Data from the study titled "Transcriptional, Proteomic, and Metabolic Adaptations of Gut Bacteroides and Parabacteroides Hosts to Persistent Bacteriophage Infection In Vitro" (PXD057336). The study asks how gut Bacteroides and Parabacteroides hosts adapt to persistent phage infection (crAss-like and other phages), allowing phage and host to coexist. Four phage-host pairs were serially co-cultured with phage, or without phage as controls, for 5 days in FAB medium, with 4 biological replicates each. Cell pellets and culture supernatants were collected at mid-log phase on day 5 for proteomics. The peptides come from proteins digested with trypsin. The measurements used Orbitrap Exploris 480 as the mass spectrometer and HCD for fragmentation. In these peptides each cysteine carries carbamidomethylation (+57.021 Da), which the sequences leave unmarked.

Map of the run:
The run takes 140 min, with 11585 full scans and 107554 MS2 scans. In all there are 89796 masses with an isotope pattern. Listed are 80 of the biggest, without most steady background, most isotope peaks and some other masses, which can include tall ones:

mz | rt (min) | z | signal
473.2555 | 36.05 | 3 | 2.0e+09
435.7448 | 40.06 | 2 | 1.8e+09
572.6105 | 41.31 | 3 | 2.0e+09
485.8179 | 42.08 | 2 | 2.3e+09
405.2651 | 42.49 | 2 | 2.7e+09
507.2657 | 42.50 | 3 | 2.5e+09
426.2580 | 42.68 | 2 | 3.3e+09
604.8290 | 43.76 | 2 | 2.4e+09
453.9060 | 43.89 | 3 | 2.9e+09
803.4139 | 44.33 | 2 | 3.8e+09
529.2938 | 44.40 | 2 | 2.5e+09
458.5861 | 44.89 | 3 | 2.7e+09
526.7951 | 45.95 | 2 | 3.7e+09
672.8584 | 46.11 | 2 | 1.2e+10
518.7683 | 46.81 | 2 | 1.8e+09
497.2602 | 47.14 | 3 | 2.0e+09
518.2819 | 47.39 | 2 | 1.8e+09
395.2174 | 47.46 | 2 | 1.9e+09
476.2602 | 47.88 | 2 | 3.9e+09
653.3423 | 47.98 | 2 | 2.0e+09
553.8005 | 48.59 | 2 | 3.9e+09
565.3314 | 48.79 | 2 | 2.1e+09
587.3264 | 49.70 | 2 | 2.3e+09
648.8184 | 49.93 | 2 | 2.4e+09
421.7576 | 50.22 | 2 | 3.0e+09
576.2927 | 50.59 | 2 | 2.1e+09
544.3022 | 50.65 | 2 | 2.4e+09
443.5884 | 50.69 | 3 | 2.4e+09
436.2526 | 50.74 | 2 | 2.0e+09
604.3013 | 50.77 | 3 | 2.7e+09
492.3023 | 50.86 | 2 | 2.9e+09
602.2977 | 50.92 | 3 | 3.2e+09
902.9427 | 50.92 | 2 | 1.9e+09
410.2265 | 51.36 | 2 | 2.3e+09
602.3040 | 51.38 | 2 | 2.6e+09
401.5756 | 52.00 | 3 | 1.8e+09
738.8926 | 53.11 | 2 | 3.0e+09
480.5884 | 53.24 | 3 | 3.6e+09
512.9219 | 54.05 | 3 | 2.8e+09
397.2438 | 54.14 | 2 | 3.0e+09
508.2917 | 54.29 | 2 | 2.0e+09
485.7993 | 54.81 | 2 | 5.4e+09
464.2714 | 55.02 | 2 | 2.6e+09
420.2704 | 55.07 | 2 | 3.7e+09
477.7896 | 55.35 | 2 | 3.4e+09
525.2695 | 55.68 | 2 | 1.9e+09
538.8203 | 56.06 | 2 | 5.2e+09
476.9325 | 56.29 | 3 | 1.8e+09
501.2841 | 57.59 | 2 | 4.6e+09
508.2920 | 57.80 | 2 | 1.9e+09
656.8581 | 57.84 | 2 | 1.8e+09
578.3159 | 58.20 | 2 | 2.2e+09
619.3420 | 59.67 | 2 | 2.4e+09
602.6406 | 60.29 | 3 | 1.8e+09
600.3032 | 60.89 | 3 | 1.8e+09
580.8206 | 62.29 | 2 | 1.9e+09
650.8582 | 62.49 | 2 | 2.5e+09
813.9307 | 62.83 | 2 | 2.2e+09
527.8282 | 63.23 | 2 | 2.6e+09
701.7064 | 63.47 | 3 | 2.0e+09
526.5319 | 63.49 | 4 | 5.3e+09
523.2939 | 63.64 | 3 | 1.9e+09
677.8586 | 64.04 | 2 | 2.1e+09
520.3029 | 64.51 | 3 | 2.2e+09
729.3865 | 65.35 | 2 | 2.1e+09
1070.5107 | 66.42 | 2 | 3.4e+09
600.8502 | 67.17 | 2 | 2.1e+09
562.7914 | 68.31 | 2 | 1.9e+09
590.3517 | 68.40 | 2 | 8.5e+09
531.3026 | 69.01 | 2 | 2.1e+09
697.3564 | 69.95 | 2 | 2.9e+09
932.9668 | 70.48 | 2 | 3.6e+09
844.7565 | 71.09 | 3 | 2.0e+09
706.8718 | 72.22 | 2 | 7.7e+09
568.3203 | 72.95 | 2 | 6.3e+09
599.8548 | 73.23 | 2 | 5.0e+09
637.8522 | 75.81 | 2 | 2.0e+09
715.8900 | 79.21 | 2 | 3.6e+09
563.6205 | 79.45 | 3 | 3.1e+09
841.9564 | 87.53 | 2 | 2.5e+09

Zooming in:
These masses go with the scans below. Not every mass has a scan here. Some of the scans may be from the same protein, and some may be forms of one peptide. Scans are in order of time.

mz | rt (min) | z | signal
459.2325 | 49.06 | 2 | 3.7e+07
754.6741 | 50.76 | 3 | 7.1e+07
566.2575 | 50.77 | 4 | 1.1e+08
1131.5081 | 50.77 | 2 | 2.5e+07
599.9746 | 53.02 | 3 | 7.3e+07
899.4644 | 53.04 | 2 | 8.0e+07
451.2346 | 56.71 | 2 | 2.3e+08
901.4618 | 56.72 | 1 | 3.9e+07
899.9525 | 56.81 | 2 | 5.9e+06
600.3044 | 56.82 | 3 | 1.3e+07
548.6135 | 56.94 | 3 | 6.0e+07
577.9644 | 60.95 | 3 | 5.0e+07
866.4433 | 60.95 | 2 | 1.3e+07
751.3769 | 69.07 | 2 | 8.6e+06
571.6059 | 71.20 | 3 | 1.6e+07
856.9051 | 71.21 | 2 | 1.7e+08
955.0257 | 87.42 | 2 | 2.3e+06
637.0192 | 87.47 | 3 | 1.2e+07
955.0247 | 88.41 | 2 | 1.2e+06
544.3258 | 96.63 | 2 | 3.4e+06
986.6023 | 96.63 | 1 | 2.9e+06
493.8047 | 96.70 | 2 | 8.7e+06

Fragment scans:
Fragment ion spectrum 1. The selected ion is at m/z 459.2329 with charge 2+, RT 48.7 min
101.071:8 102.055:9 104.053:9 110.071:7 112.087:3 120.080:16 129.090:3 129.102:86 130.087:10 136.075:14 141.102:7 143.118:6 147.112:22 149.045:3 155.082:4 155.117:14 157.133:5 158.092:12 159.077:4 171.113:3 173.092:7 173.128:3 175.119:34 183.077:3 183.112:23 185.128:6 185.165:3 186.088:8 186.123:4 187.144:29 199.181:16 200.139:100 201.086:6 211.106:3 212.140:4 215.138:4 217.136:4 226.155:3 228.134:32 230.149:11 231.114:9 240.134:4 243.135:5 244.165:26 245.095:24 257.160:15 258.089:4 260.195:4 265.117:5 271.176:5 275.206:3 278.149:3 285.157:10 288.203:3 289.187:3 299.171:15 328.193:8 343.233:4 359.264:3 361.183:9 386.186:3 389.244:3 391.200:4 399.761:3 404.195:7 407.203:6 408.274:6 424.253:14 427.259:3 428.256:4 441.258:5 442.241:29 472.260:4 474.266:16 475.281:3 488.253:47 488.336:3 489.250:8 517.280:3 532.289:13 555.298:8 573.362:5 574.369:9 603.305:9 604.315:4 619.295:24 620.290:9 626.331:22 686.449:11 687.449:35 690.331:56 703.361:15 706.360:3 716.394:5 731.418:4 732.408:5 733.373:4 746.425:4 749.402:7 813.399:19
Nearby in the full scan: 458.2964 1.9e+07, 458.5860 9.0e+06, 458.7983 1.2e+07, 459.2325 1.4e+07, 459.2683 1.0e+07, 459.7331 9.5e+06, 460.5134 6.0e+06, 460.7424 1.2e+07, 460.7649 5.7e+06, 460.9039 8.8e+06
Call: NLAMPM[+15.9949]PK
Estimated probability: 0.99
Not ruled out: -
Annotated peaks: 147.112: y1 | 244.165: y2 | 391.200: y3 | 488.253: y4 | 619.295: y5 | 690.331: y6 | 228.134: b2 | 299.171: b3 | 129.102: y1-H2O | 130.087: y1-NH3 | 226.155: y2-H2O | 424.253: y4-CH4SO | 555.298: y5-CH4SO | 626.331: y6-CH4SO | 211.106: b2-NH3 | 200.139: a2 | 271.176: a3 | 104.053: immonium M

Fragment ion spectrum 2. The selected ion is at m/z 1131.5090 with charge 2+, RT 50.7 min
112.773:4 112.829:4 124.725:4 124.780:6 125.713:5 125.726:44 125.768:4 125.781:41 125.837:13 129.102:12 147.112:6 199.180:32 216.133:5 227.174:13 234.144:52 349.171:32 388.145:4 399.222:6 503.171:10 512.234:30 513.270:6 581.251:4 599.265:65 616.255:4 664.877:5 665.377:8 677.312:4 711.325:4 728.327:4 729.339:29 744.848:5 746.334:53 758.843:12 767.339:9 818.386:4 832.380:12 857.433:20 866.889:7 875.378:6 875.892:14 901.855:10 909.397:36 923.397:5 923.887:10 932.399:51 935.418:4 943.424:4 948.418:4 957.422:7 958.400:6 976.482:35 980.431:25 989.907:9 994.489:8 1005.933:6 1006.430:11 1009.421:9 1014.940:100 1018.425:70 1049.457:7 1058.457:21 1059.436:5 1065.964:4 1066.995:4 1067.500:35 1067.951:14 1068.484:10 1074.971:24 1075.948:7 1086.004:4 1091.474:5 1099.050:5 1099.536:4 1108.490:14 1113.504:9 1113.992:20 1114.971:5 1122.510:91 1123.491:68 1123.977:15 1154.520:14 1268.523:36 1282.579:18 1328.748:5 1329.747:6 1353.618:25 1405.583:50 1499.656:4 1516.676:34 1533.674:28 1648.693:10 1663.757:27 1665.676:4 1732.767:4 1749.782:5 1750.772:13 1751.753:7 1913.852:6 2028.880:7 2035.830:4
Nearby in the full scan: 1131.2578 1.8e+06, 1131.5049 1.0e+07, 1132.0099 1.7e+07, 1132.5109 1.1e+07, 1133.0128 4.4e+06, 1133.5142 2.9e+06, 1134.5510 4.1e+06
Call: IIGDNTDKHCQAYFSYDSK
Estimated probability: 0.99
Not ruled out: -
Annotated peaks: 147.112: y1 | 234.144: y2 | 349.171: y3 | 512.234: y4 | 599.265: y5 | 746.334: y6 | 909.397: y7 | 980.431: y8 | 1108.490: y9 | 1268.523: y10 | 1405.583: y11 | 1533.674: y12 | 767.339: y12++ | 1648.693: y13 | 875.378: y14++ | 932.399: y15++ | 989.907: y16++ | 2035.830: y17 | 1018.425: y17++ | 1074.971: y18++ | 227.174: b2 | 399.222: b4 | 513.270: b5 | 729.339: b7 | 857.433: b8 | 994.489: b9 | 1154.520: b10 | 1282.579: b11 | 1353.618: b12 | 677.312: b12++ | 1516.676: b13 | 758.843: b13++ | 1663.757: b14 | 832.380: b14++ | 1750.772: b15 | 875.892: b15++ | 1913.852: b16 | 957.422: b16++ | 2028.880: b17 | 1014.940: b17++ | 1058.457: b18++ | 129.102: y1-H2O | 216.133: y2-H2O | 581.251: y5-H2O | 728.327: y6-H2O | 1091.474: y9-NH3 | 923.397: y15-H2O++ | 923.887: y15-NH3++ | 1009.421: y17-H2O++ | 1065.964: y18-H2O++ | 711.325: b7-H2O | 976.482: b9-H2O | 1499.656: b13-NH3 | 1732.767: b15-H2O | 866.889: b15-H2O++ | 948.418: b16-H2O++ | 1005.933: b17-H2O++ | 1006.430: b17-NH3++ | 1049.457: b18-H2O++ | 199.180: a2 | 1122.510: precursor-H2O++ | 388.145: internal-GDNT

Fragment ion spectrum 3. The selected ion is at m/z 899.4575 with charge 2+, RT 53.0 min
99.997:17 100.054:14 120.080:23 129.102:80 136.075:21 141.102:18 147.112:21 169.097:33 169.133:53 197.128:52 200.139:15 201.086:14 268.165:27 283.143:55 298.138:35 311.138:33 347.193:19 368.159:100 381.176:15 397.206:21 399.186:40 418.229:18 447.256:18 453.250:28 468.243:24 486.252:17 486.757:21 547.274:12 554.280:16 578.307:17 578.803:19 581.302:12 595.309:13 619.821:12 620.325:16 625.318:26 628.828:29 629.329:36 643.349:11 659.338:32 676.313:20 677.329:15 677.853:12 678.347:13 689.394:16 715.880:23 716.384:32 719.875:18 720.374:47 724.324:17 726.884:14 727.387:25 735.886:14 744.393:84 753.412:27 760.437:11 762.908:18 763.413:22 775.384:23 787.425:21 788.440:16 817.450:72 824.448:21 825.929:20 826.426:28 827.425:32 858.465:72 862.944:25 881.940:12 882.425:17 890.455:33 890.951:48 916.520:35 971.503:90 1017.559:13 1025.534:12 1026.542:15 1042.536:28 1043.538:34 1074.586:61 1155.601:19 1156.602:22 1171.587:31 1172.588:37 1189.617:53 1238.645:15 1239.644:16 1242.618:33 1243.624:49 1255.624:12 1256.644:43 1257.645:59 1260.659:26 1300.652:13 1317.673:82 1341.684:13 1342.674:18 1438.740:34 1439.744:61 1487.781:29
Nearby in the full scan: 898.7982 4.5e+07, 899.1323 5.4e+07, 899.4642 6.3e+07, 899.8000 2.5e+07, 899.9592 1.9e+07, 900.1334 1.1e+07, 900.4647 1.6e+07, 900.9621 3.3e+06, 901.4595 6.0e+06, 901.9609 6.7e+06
Call: FYGLGADGTVGANKNSVK
Estimated probability: 0.99
Not ruled out: -
Annotated peaks: 147.112: y1 | 447.256: y4 | 689.394: y6 | 760.437: y7 | 817.450: y8 | 916.520: y9 | 1017.559: y10 | 1074.586: y11 | 1189.617: y12 | 595.309: y12++ | 1260.659: y13 | 1317.673: y14 | 659.338: y14++ | 715.880: y15++ | 1487.781: y16 | 744.393: y16++ | 825.929: y17++ | 311.138: b2 | 368.159: b3 | 724.324: b7 | 129.102: y1-H2O | 1172.588: y12-NH3 | 1243.624: y13-NH3 | 1300.652: y14-NH3 | 735.886: y16-NH3++ | 283.143: a2 | 890.455: precursor-H2O++ | 890.951: precursor-NH3++ | 120.080: immonium F | 136.075: immonium Y | 716.384: y15++ 13C | 826.426: y17++ 13C

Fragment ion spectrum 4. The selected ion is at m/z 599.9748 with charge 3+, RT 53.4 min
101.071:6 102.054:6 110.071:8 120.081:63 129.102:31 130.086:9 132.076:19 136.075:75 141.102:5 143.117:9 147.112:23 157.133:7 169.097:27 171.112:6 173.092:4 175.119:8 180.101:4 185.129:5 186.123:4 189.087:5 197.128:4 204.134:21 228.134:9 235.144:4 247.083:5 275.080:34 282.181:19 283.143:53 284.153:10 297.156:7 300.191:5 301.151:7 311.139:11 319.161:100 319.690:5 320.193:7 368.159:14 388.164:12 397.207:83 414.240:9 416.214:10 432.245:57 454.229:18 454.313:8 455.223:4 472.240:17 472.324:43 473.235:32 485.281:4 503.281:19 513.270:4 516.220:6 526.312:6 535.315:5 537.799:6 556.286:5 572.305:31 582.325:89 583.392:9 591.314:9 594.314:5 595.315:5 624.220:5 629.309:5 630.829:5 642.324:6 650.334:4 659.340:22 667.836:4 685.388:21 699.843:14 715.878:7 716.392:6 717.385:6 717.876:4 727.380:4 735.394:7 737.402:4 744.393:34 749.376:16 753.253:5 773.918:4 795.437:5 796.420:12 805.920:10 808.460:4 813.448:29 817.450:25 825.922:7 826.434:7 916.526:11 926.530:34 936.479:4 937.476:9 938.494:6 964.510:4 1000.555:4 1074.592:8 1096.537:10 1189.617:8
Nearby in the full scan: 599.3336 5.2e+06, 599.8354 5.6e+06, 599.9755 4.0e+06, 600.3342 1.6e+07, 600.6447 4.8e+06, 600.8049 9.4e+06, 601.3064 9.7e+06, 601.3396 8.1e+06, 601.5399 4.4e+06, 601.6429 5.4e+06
The same neutral mass as scan 3, in a different charge state and at about the same time. Shared peaks include scan 3's y9, y11, y12, y12++, y14++, y15++, y16++ and y17++.
Call: FYGLGADGTVGANKNSVK
Estimated probability: 0.99
Not ruled out: -
Annotated peaks: 147.112: y1 | 817.450: y8 | 916.526: y9 | 1074.592: y11 | 537.799: y11++ | 1189.617: y12 | 595.315: y12++ | 630.829: y13++ | 659.340: y14++ | 715.878: y15++ | 744.393: y16++ | 825.922: y17++ | 311.139: b2 | 368.159: b3 | 129.102: y1-H2O | 130.086: y1-NH3 | 650.334: y14-H2O++ | 735.394: y16-H2O++ | 283.143: a2 | 228.134: internal-GLG | 301.151: internal-NSV | 120.081: immonium F | 136.075: immonium Y
Apparently also in the isolation window: NCLQIVGPGDK [z=2] - 275.080: b2 | 319.161: y3 | 388.164: b3 | 416.214: y4 | 473.235: y5 | 516.220: b4 | 572.305: y6 | 629.309: b5 | 685.388: y7 | 813.448: y8 | 926.530: y9

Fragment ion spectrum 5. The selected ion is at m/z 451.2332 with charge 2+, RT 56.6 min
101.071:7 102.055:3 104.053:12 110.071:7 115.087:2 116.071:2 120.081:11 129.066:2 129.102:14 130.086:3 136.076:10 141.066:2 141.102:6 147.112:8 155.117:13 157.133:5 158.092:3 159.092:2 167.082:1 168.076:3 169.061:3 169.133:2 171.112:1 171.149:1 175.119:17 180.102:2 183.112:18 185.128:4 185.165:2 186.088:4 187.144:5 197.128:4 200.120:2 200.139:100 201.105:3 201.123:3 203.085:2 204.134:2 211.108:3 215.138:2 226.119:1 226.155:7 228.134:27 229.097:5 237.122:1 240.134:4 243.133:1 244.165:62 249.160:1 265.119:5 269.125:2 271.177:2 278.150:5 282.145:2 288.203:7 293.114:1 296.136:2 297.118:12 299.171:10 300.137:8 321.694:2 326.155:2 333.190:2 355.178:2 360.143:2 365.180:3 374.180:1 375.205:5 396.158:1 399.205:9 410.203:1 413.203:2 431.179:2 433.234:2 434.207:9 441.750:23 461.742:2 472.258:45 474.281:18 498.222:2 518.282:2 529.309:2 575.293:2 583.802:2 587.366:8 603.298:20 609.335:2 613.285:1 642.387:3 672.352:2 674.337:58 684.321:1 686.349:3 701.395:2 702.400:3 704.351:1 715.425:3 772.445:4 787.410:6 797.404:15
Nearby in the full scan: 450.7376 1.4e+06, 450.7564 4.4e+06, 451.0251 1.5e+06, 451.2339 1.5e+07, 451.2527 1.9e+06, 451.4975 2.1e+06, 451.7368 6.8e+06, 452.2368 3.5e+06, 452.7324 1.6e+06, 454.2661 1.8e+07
Relative to scan 1, the neutral mass is about 16.00 Da lighter. Shared peaks include that scan's b2, b3, y1 and y2. Shifted by that mass: that scan's y3 to 375.205, y4 to 472.258, y5 to 603.298, y6 to 674.337.
Call: NLAMPMPK
Estimated probability: 0.99
Not ruled out: -
Annotated peaks: 147.112: y1 | 244.165: y2 | 375.205: y3 | 472.258: y4 | 603.298: y5 | 674.337: y6 | 228.134: b2 | 299.171: b3 | 129.102: y1-H2O | 130.086: y1-NH3 | 226.155: y2-H2O | 211.108: b2-NH3 | 282.145: b3-NH3 | 200.139: a2 | 271.177: a3 | 157.133: internal-LA-CO | 185.128: internal-LA | 203.085: internal-AM | 300.137: internal-AMP | 326.155: internal-PMP | 360.143: internal-MPM | 431.179: internal-AMPM | 104.053: immonium M
Apparently also in the isolation window: QGQIWIR [z=2] - 175.119: y1 | 186.088: b2 | 288.203: y2 | 474.281: y3 | 587.366: y4 | 715.425: y5 | 772.445: y6

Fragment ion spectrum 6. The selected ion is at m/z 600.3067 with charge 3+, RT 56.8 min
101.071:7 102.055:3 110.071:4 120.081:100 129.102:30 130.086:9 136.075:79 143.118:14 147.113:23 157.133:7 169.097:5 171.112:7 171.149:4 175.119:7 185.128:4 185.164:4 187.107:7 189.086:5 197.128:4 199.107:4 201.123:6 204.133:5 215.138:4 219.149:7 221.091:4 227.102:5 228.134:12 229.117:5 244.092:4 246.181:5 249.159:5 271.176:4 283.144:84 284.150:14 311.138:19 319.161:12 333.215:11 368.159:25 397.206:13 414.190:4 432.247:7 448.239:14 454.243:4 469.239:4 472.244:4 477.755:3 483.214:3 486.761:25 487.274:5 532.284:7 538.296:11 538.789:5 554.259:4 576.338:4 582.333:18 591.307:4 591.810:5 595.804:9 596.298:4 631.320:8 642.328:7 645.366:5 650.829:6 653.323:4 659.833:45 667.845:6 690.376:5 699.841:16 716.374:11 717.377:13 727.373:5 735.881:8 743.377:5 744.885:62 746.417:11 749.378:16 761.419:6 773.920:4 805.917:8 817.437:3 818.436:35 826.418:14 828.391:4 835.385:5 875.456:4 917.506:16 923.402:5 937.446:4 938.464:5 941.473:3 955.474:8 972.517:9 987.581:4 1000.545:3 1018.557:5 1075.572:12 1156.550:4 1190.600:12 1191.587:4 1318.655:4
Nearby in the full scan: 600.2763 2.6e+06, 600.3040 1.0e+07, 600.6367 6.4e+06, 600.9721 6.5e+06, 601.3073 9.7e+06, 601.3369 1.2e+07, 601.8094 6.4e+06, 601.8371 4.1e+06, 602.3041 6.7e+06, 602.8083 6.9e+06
Compared with scan 4, this peptide measures about 1.00 Da heavier. The peaks in common include that scan's b2, b3 and y1. Shifted by that mass, divided by the ion's charge: that scan's y8 to 818.436, y9 to 917.506, y11 to 1075.572, y11++ to 538.296, y12 to 1190.600.
Call: FYGLGADGTVGANKN[+0.9840]SVK
Estimated probability: 0.99
Not ruled out: -
Annotated peaks: 147.113: y1 | 246.181: y2 | 333.215: y3 | 448.239: y4 | 576.338: y5 | 690.376: y6 | 761.419: y7 | 818.436: y8 | 917.506: y9 | 1018.557: y10 | 1075.572: y11 | 538.296: y11++ | 1190.600: y12 | 595.804: y12++ | 631.320: y13++ | 1318.655: y14 | 659.833: y14++ | 716.374: y15++ | 744.885: y16++ | 826.418: y17++ | 311.138: b2 | 368.159: b3 | 129.102: y1-H2O | 130.086: y1-NH3 | 1000.545: y10-H2O | 650.829: y14-H2O++ | 735.881: y16-H2O++ | 283.144: a2 | 143.118: internal-GL-CO | 169.097: internal-SV-H2O | 171.112: internal-GL | 187.107: internal-SV | 201.123: internal-TV | 221.091: internal-YG | 228.134: internal-GLG | 244.092: internal-GAD | 120.081: immonium F | 136.075: immonium Y

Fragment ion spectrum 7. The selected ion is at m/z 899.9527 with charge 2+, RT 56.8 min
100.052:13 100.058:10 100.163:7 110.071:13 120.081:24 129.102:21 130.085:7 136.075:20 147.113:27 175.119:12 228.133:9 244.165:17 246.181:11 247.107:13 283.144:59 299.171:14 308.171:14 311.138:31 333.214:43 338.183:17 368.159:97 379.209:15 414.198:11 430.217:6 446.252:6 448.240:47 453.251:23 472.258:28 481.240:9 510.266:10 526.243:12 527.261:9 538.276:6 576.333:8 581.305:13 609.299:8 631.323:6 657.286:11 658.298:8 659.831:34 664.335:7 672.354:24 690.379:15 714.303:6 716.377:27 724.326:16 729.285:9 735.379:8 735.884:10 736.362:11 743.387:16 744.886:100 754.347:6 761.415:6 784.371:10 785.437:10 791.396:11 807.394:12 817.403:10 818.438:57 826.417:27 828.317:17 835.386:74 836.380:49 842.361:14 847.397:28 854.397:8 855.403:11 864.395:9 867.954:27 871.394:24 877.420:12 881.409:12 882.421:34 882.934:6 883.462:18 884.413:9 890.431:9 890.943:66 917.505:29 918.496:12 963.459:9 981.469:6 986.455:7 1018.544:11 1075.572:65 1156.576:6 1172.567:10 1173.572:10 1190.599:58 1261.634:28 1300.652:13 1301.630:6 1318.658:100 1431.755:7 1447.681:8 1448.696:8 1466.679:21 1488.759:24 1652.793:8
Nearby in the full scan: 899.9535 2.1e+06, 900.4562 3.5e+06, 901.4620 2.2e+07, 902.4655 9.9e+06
Same neutral mass as scan 6, at another charge and at about the same time. The peaks in common include scan 6's y11, y12, y13++, y14, y14++, y15++, y16++ and y17++.
Call: FYGLGADGTVGANKN[+0.9840]SVK
Estimated probability: 0.99
Not ruled out: -
Annotated peaks: 147.113: y1 | 246.181: y2 | 333.214: y3 | 448.240: y4 | 576.333: y5 | 690.379: y6 | 761.415: y7 | 818.438: y8 | 917.505: y9 | 1018.544: y10 | 1075.572: y11 | 1190.599: y12 | 1261.634: y13 | 631.323: y13++ | 1318.658: y14 | 659.831: y14++ | 1431.755: y15 | 716.377: y15++ | 1488.759: y16 | 744.886: y16++ | 826.417: y17++ | 311.138: b2 | 368.159: b3 | 481.240: b4 | 609.299: b6 | 724.326: b7 | 981.469: b10 | 1466.679: b15 | 1652.793: b17 | 129.102: y1-H2O | 130.085: y1-NH3 | 1173.572: y12-NH3 | 1300.652: y14-H2O | 1301.630: y14-NH3 | 735.884: y16-H2O++ | 736.362: y16-NH3++ | 817.403: y17-H2O++ | 864.395: b9-H2O | 963.459: b10-H2O | 1448.696: b15-H2O | 283.144: a2 | 453.251: a4 | 581.305: a6 | 890.943: precursor-H2O++ | 228.133: internal-GLG | 299.171: internal-GLGA | 120.081: immonium F | 136.075: immonium Y

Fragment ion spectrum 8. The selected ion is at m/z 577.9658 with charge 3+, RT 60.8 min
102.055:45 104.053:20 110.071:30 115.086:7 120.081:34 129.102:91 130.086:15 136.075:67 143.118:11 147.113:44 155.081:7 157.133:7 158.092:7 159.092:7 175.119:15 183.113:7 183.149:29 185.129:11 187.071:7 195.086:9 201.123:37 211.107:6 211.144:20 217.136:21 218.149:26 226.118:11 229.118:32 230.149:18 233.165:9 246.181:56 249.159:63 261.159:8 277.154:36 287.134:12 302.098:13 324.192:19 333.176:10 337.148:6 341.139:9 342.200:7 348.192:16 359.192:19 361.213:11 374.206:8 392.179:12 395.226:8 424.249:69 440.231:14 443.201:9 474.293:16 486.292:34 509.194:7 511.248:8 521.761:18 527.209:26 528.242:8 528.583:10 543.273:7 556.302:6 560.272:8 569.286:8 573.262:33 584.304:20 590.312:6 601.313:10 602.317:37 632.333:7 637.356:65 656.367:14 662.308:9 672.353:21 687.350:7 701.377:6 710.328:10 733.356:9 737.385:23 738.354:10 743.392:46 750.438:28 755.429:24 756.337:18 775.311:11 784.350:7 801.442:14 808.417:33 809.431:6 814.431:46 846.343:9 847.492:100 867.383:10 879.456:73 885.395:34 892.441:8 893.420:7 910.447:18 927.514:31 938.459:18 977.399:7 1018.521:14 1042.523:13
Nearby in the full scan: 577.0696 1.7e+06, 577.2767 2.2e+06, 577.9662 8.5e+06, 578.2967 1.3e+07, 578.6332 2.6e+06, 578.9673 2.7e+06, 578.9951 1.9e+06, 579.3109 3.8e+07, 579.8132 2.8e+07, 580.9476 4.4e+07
Call: TKEPGAN[+0.9840]GEPLYLDVK
Estimated probability: 0.95
Not ruled out: -
Annotated peaks: 147.113: y1 | 246.181: y2 | 474.293: y4 | 637.356: y5 | 750.438: y6 | 847.492: y7 | 424.249: y7++ | 687.350: y13++ | 230.149: b2 | 359.192: b3 | 584.304: b6 | 885.395: b9 | 443.201: b9++ | 129.102: y1-H2O | 130.086: y1-NH3 | 601.313: y11-H2O++ | 867.383: b9-H2O | 226.118: internal-PGA | 302.098: internal-N[+0.9840]GE | 374.206: internal-PLY | 392.179: internal-YLD | 527.209: internal-PGAN[+0.9840]GE | 602.317: internal-PLYLD | 102.055: immonium E | 136.075: immonium Y

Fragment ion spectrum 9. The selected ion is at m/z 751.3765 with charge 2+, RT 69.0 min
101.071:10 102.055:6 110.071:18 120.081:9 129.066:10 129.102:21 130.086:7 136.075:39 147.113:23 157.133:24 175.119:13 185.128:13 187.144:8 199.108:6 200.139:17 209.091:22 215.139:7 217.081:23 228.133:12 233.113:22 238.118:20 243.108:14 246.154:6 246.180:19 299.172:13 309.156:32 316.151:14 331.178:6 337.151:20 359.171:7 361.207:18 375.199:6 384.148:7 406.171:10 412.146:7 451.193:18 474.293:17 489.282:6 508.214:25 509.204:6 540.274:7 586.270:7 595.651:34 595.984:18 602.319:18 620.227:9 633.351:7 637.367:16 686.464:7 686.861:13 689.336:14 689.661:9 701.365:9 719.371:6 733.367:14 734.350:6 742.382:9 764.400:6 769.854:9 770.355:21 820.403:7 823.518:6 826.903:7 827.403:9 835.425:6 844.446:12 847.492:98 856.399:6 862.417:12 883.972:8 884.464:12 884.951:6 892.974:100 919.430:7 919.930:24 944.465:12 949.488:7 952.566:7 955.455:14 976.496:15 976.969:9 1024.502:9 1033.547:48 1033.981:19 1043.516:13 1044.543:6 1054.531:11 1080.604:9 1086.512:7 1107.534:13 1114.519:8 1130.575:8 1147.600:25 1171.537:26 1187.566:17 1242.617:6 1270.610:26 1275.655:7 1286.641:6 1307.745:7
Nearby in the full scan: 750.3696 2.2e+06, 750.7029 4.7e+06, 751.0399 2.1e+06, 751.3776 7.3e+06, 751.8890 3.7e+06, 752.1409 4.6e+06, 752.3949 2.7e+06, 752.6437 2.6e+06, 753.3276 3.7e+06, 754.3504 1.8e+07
Relative to scan 8, the neutral mass is about 230.14 Da lighter. Shared peaks include that scan's y1, y2, y4 and y7.
Call: EPGANGEPLYLDVK
Estimated probability: 0.99
Not ruled out: -
Annotated peaks: 147.113: y1 | 246.180: y2 | 361.207: y3 | 474.293: y4 | 847.492: y7 | 1033.547: y9 | 1147.600: y10 | 1275.655: y12 | 686.861: y13++ | 129.102: y1-H2O | 130.086: y1-NH3 | 1130.575: y10-NH3 | 209.091: b2-H2O | 337.151: b4-H2O | 451.193: b5-H2O | 508.214: b6-H2O | 509.204: b6-NH3 | 102.055: a1 | 199.108: a2 | 742.382: precursor-H2O++ | 243.108: internal-GAN | 602.319: internal-PLYLD | 136.075: immonium Y

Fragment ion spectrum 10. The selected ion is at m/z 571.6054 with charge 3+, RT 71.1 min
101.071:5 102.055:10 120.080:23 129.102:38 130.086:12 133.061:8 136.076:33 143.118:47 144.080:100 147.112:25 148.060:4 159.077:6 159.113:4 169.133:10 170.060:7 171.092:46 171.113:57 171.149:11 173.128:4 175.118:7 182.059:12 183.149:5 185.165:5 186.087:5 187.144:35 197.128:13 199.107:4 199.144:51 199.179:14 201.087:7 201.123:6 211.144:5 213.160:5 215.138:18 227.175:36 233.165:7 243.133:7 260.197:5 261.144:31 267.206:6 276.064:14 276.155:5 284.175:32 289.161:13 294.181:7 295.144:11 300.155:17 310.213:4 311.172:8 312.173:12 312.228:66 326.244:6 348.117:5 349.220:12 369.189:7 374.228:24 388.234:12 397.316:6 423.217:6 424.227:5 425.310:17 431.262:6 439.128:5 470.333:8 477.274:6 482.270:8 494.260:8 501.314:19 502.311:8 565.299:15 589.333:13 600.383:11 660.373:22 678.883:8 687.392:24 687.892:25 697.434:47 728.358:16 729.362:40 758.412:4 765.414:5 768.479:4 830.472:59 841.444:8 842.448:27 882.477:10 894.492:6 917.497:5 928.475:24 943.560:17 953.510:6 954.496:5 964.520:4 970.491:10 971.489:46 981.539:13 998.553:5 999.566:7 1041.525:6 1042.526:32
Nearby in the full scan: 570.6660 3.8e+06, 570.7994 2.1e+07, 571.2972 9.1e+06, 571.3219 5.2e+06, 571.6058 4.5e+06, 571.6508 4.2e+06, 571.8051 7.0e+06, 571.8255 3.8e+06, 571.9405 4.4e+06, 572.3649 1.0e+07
Call: DCYYGTANAPVIVGGR
Estimated probability: 0.90
Not ruled out: -
Annotated peaks: 175.118: y1 | 289.161: y3 | 388.234: y4 | 501.314: y5 | 600.383: y6 | 697.434: y7 | 349.220: y7++ | 768.479: y8 | 477.274: y10++ | 276.064: b2 | 439.128: b3 | 136.076: immonium Y
Apparently also in the isolation window: VAELYAAFEK [z=2] - 147.112: y1 | 171.113: b2 | 276.155: y2 | 300.155: b3 | 494.260: y4 | 565.299: y5 | 728.358: y6 | 841.444: y7 | 970.491: y8 | 1041.525: y9

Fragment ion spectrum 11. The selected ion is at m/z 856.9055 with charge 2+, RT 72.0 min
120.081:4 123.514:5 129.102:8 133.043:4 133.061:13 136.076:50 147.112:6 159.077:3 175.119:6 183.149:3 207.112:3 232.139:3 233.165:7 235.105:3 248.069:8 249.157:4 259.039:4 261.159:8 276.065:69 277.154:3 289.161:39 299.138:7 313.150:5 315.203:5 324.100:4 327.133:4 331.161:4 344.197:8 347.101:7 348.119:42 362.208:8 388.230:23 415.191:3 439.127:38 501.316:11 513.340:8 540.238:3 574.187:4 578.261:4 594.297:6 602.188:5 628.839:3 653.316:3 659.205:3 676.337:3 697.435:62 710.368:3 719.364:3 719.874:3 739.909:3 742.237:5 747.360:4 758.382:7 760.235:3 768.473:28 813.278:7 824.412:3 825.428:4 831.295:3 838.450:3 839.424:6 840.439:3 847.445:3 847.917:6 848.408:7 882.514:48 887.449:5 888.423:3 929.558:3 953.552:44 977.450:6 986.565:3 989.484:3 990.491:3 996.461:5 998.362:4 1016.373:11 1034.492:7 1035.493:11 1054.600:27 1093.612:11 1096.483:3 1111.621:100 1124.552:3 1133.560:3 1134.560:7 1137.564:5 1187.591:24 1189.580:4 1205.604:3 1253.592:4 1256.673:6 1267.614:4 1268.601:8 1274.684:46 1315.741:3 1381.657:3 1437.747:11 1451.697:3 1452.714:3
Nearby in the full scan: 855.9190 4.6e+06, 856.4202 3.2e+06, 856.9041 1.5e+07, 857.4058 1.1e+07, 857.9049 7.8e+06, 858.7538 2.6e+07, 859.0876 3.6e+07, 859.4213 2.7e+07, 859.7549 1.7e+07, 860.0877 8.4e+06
Same neutral mass as scan 10, in a different charge state. The peaks in common include that scan's b2, b3, y1, y3, y4, y5, y7 and y8.
Call: DCYYGTANAPVIVGGR
Estimated probability: 0.99
Not ruled out: -
Annotated peaks: 175.119: y1 | 232.139: y2 | 289.161: y3 | 388.230: y4 | 501.316: y5 | 697.435: y7 | 768.473: y8 | 882.514: y9 | 953.552: y10 | 1054.600: y11 | 1111.621: y12 | 1274.684: y13 | 1437.747: y14 | 276.065: b2 | 439.127: b3 | 602.188: b4 | 831.295: b7 | 1016.373: b9 | 1093.612: y12-H2O | 1256.673: y13-H2O | 628.839: y13-H2O++ | 710.368: y14-H2O++ | 998.362: b9-H2O | 248.069: a2 | 159.077: internal-GT | 299.138: internal-YY-CO | 324.100: internal-CY | 327.133: internal-YY | 133.043: immonium C(cam) | 136.076: immonium Y

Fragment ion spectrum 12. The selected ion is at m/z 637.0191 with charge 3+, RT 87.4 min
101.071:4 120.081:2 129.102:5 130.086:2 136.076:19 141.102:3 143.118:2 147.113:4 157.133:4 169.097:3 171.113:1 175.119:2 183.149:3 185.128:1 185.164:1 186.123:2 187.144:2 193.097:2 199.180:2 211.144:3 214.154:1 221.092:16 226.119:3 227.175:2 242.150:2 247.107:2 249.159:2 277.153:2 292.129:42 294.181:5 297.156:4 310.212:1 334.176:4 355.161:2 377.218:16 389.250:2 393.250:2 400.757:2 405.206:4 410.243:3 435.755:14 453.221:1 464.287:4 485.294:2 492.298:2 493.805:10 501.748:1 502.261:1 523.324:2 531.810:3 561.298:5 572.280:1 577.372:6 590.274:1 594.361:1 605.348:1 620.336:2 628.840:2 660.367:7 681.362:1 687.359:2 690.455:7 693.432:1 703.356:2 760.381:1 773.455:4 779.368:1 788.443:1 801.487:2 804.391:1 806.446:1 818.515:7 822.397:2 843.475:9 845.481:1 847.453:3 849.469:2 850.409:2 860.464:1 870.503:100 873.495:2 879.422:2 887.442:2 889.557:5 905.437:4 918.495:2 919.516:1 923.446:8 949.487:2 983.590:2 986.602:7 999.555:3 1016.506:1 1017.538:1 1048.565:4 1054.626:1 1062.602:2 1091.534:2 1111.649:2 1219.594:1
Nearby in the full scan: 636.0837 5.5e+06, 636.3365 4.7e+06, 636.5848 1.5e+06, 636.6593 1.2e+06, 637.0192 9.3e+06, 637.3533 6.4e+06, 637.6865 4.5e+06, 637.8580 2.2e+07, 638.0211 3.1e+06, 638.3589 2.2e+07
Call: YGLGSKDTTPAQIIAVFK
Estimated probability: 0.99
Not ruled out: -
Annotated peaks: 147.113: y1 | 294.181: y2 | 393.250: y3 | 464.287: y4 | 577.372: y5 | 690.455: y6 | 818.515: y7 | 889.557: y8 | 986.602: y9 | 493.805: y9++ | 788.443: y15++ | 873.495: y17++ | 221.092: b2 | 334.176: b3 | 822.397: b8 | 923.446: b9 | 1091.534: b11 | 1219.594: b12 | 129.102: y1-H2O | 130.086: y1-NH3 | 277.153: y2-NH3 | 801.487: y7-NH3 | 485.294: y9-NH3++ | 804.391: b8-H2O | 905.437: b9-H2O | 453.221: b9-H2O++ | 501.748: b10-H2O++ | 193.097: a2 | 297.156: internal-PAQ | 523.324: internal-PAQII | 594.361: internal-PAQIIA | 101.071: immonium Q | 120.081: immonium F | 136.076: immonium Y

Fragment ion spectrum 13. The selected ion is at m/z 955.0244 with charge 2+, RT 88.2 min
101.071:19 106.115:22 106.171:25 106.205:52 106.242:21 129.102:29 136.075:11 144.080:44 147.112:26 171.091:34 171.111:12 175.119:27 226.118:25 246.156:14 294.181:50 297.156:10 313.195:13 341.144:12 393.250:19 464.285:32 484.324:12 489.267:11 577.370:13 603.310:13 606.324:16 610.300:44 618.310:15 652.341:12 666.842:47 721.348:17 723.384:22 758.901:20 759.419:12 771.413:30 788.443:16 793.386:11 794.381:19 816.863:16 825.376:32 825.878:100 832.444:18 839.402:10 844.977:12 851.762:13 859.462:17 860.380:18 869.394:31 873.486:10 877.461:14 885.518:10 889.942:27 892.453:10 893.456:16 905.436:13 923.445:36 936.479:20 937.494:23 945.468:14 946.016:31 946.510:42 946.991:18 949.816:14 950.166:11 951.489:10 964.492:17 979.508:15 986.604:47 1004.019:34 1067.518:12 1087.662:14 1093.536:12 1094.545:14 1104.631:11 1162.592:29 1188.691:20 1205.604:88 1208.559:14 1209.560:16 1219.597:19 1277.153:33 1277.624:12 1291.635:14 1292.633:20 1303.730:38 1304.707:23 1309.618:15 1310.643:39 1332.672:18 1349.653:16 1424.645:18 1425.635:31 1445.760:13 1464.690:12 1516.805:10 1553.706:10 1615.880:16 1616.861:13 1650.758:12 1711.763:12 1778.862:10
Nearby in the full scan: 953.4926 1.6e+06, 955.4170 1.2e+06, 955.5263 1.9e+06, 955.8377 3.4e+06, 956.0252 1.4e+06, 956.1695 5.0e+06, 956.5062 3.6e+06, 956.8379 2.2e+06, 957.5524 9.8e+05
Same neutral mass as scan 12, in a different charge state. The peaks in common include that scan's y1, y2, y3, y4, y5, y9, y15++ and y17++.
Call: YGLGSKDTTPAQIIAVFK
Estimated probability: 0.99
Not ruled out: -
Annotated peaks: 147.112: y1 | 294.181: y2 | 393.250: y3 | 464.285: y4 | 577.370: y5 | 986.604: y9 | 1087.662: y10 | 1188.691: y11 | 1303.730: y12 | 788.443: y15++ | 844.977: y16++ | 873.486: y17++ | 606.324: b6 | 721.348: b7 | 923.445: b9 | 1219.597: b12 | 610.300: b12++ | 1332.672: b13 | 666.842: b13++ | 1445.760: b14 | 723.384: b14++ | 1516.805: b15 | 758.901: b15++ | 1615.880: b16 | 129.102: y1-H2O | 905.436: b9-H2O | 946.016: precursor-H2O++ | 946.510: precursor-NH3++ | 297.156: internal-PAQ | 101.071: immonium Q | 136.075: immonium Y

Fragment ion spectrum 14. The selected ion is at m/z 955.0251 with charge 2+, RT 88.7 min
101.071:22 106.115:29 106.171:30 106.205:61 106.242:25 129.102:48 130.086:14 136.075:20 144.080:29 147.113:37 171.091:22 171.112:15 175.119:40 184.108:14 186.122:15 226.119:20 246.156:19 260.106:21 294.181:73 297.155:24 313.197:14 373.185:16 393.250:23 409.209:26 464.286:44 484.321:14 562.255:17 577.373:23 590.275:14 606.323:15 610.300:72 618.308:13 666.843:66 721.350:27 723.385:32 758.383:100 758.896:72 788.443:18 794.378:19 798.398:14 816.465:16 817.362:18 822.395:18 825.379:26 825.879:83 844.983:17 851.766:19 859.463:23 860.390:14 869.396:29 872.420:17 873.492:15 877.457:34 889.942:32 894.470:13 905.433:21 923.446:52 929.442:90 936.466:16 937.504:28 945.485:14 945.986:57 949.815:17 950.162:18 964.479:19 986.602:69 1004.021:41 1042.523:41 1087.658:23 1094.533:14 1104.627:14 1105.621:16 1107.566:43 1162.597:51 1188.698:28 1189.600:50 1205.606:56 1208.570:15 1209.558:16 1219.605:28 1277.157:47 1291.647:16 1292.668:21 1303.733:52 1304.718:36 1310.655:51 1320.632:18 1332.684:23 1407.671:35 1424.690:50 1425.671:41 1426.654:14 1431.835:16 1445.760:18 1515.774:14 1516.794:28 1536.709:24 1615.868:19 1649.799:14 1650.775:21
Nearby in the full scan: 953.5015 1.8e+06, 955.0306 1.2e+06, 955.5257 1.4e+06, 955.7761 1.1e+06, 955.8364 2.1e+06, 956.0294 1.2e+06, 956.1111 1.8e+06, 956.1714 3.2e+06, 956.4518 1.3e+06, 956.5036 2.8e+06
The same neutral mass as scan 12, at another charge. The peaks in common include that scan's y1, y2, y3, y4, y5, y9, y15++ and y17++.
Call: YGLGSKDTTPAQIIAVFK
Estimated probability: 0.99
Not ruled out: -
Annotated peaks: 147.113: y1 | 294.181: y2 | 393.250: y3 | 464.286: y4 | 577.373: y5 | 986.602: y9 | 1087.658: y10 | 1188.698: y11 | 1303.733: y12 | 788.443: y15++ | 844.983: y16++ | 873.492: y17++ | 606.323: b6 | 721.350: b7 | 822.395: b8 | 923.446: b9 | 1219.605: b12 | 610.300: b12++ | 1332.684: b13 | 666.843: b13++ | 1445.760: b14 | 723.385: b14++ | 1516.794: b15 | 758.896: b15++ | 1615.868: b16 | 129.102: y1-H2O | 130.086: y1-NH3 | 373.185: b4-H2O | 905.433: b9-H2O | 297.155: internal-PAQ | 101.071: immonium Q | 136.075: immonium Y

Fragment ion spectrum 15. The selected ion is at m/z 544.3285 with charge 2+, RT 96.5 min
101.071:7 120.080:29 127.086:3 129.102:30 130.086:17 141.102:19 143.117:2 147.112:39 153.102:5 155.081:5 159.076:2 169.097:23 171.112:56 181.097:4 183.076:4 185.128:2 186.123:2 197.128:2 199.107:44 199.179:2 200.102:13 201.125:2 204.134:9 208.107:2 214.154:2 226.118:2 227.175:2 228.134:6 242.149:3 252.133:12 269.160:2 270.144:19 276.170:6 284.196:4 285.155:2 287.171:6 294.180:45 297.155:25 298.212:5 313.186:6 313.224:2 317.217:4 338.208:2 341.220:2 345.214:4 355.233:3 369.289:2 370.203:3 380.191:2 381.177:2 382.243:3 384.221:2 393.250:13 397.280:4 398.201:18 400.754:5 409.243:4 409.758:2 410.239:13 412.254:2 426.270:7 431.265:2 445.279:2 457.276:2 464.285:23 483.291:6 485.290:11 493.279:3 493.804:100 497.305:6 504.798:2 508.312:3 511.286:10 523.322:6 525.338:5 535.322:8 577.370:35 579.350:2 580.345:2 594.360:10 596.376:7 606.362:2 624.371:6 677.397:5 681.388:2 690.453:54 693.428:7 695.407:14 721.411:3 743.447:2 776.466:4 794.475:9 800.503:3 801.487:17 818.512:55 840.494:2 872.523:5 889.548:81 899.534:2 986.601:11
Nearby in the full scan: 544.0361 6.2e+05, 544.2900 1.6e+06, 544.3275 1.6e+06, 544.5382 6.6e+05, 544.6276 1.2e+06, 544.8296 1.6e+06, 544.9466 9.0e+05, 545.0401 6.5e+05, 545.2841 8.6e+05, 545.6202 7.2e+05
Relative to scan 13, the neutral mass is about 821.39 Da lighter. The peaks in common include that scan's y1, y2, y3, y4, y5 and y9. Moved by the same mass: that scan's b12 to 398.201 (b4 here), b13 to 511.286 (b5 here), b14 to 624.371 (b6 here), b15 to 695.407 (b7 here), b16 to 794.475 (b8 here).
Call: TPAQIIAVFK
Estimated probability: 0.99
Not ruled out: -
Annotated peaks: 147.112: y1 | 294.180: y2 | 393.250: y3 | 464.285: y4 | 577.370: y5 | 690.453: y6 | 818.512: y7 | 409.758: y7++ | 889.548: y8 | 445.279: y8++ | 986.601: y9 | 493.804: y9++ | 199.107: b2 | 270.144: b3 | 398.201: b4 | 511.286: b5 | 624.371: b6 | 695.407: b7 | 794.475: b8 | 129.102: y1-H2O | 130.086: y1-NH3 | 276.170: y2-H2O | 801.487: y7-NH3 | 872.523: y8-NH3 | 485.290: y9-NH3++ | 181.097: b2-H2O | 252.133: b3-H2O | 380.191: b4-H2O | 381.177: b4-NH3 | 493.279: b5-H2O | 606.362: b6-H2O | 677.397: b7-H2O | 776.466: b8-H2O | 171.112: a2 | 242.149: a3 | 483.291: a5 | 596.376: a6 | 535.322: precursor-H2O++ | 141.102: internal-PA-CO | 169.097: internal-PA | 185.128: internal-IA | 199.179: internal-II-CO | 200.102: internal-AQ | 227.175: internal-II | 284.196: internal-IAV | 297.155: internal-PAQ | 298.212: internal-IIA | 313.186: internal-AQI | 355.233: internal-QII | 397.280: internal-IIAV | 410.239: internal-PAQI | 426.270: internal-AQII | 431.265: internal-IAVF | 523.322: internal-PAQII | 594.360: internal-PAQIIA | 101.071: immonium Q | 120.080: immonium F

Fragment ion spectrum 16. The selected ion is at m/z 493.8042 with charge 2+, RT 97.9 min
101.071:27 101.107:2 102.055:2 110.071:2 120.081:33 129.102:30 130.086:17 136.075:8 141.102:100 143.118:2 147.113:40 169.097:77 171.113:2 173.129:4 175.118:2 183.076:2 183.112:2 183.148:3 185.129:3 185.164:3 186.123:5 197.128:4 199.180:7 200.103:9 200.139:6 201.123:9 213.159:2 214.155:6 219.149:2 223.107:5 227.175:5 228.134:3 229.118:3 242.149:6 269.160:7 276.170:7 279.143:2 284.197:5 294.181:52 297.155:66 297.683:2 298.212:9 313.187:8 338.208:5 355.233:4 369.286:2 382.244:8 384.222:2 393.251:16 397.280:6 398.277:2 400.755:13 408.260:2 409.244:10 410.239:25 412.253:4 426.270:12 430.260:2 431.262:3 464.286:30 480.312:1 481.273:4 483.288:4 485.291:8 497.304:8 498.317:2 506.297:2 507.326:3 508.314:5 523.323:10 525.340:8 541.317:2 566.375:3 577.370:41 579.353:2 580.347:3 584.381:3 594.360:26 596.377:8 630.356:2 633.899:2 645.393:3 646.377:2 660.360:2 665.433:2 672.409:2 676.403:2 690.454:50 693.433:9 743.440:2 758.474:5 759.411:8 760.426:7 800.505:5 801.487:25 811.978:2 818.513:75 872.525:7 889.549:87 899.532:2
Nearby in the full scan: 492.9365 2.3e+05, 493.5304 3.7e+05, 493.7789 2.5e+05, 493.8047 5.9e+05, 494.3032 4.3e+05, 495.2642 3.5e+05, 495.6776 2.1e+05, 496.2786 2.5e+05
Compared with scan 15, this peptide measures about 101.05 Da lighter. Shared peaks include that scan's y1, y2, y3, y4, y5, y6, y7 and y8. Shifted by that mass: that scan's b3 to 169.097 (b2 here), b4 to 297.155 (b3 here), b5 to 410.239 (b4 here), b6 to 523.323 (b5 here), b7 to 594.360 (b6 here).
Call: PAQIIAVFK
Estimated probability: 0.99
Not ruled out: -
Annotated peaks: 147.113: y1 | 294.181: y2 | 393.251: y3 | 464.286: y4 | 577.370: y5 | 690.454: y6 | 818.513: y7 | 889.549: y8 | 169.097: b2 | 297.155: b3 | 410.239: b4 | 523.323: b5 | 594.360: b6 | 693.433: b7 | 129.102: y1-H2O | 130.086: y1-NH3 | 276.170: y2-H2O | 801.487: y7-NH3 | 872.525: y8-NH3 | 279.143: b3-H2O | 506.297: b5-NH3 | 676.403: b7-NH3 | 141.102: a2 | 269.160: a3 | 382.244: a4 | 665.433: a7 | 485.291: precursor-NH3++ | 143.118: internal-AV-CO | 171.113: internal-AV | 185.129: internal-IA | 199.180: internal-II-CO | 200.103: internal-AQ | 214.155: internal-QI-CO | 227.175: internal-II | 242.149: internal-QI | 284.197: internal-IAV | 298.212: internal-IIA | 313.187: internal-AQI | 355.233: internal-QII | 397.280: internal-IIAV | 426.270: internal-AQII | 431.262: internal-IAVF | 101.071: immonium Q | 101.107: immonium K | 120.081: immonium F

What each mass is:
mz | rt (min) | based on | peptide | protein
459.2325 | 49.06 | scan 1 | NLAMPM[+15.9949]PK | nifJ
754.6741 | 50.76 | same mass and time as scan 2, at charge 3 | IIGDNTDKHCQAYFSYDSK | nifJ
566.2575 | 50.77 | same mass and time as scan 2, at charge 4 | IIGDNTDKHCQAYFSYDSK | nifJ
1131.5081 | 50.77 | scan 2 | IIGDNTDKHCQAYFSYDSK | nifJ
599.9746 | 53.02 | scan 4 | FYGLGADGTVGANKNSVK | nifJ
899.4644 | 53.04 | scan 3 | FYGLGADGTVGANKNSVK | nifJ
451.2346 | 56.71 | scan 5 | NLAMPMPK | nifJ
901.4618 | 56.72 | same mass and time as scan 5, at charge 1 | NLAMPMPK | nifJ
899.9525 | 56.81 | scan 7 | FYGLGADGTVGANKN[+0.9840]SVK | nifJ
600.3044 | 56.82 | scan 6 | FYGLGADGTVGANKN[+0.9840]SVK | nifJ
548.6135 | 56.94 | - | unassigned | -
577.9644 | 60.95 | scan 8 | TKEPGAN[+0.9840]GEPLYLDVK | nifJ
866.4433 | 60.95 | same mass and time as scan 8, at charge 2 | TKEPGAN[+0.9840]GEPLYLDVK | nifJ
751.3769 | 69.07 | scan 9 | EPGANGEPLYLDVK | nifJ
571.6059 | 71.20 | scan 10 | DCYYGTANAPVIVGGR | nifJ
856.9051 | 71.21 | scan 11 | DCYYGTANAPVIVGGR | nifJ
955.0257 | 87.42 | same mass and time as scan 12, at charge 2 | YGLGSKDTTPAQIIAVFK | nifJ
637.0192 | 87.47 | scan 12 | YGLGSKDTTPAQIIAVFK | nifJ
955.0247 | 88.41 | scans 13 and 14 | YGLGSKDTTPAQIIAVFK | nifJ
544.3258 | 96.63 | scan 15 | TPAQIIAVFK | nifJ
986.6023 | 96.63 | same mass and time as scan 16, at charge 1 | PAQIIAVFK | nifJ
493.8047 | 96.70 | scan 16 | PAQIIAVFK | nifJ

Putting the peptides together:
- Scans 1, 2, 3, 4, 5, 6, 7, 8, 9, 10, 11, 12, 13, 14, 15 and 16: 9 peptides of Pyruvate:ferredoxin (Flavodoxin) oxidoreductase (nifJ, A0AAQ0LLQ6, Bacteroides intestinalis). These scans cover residues 332-389 and 423-459 of its 1185 residues.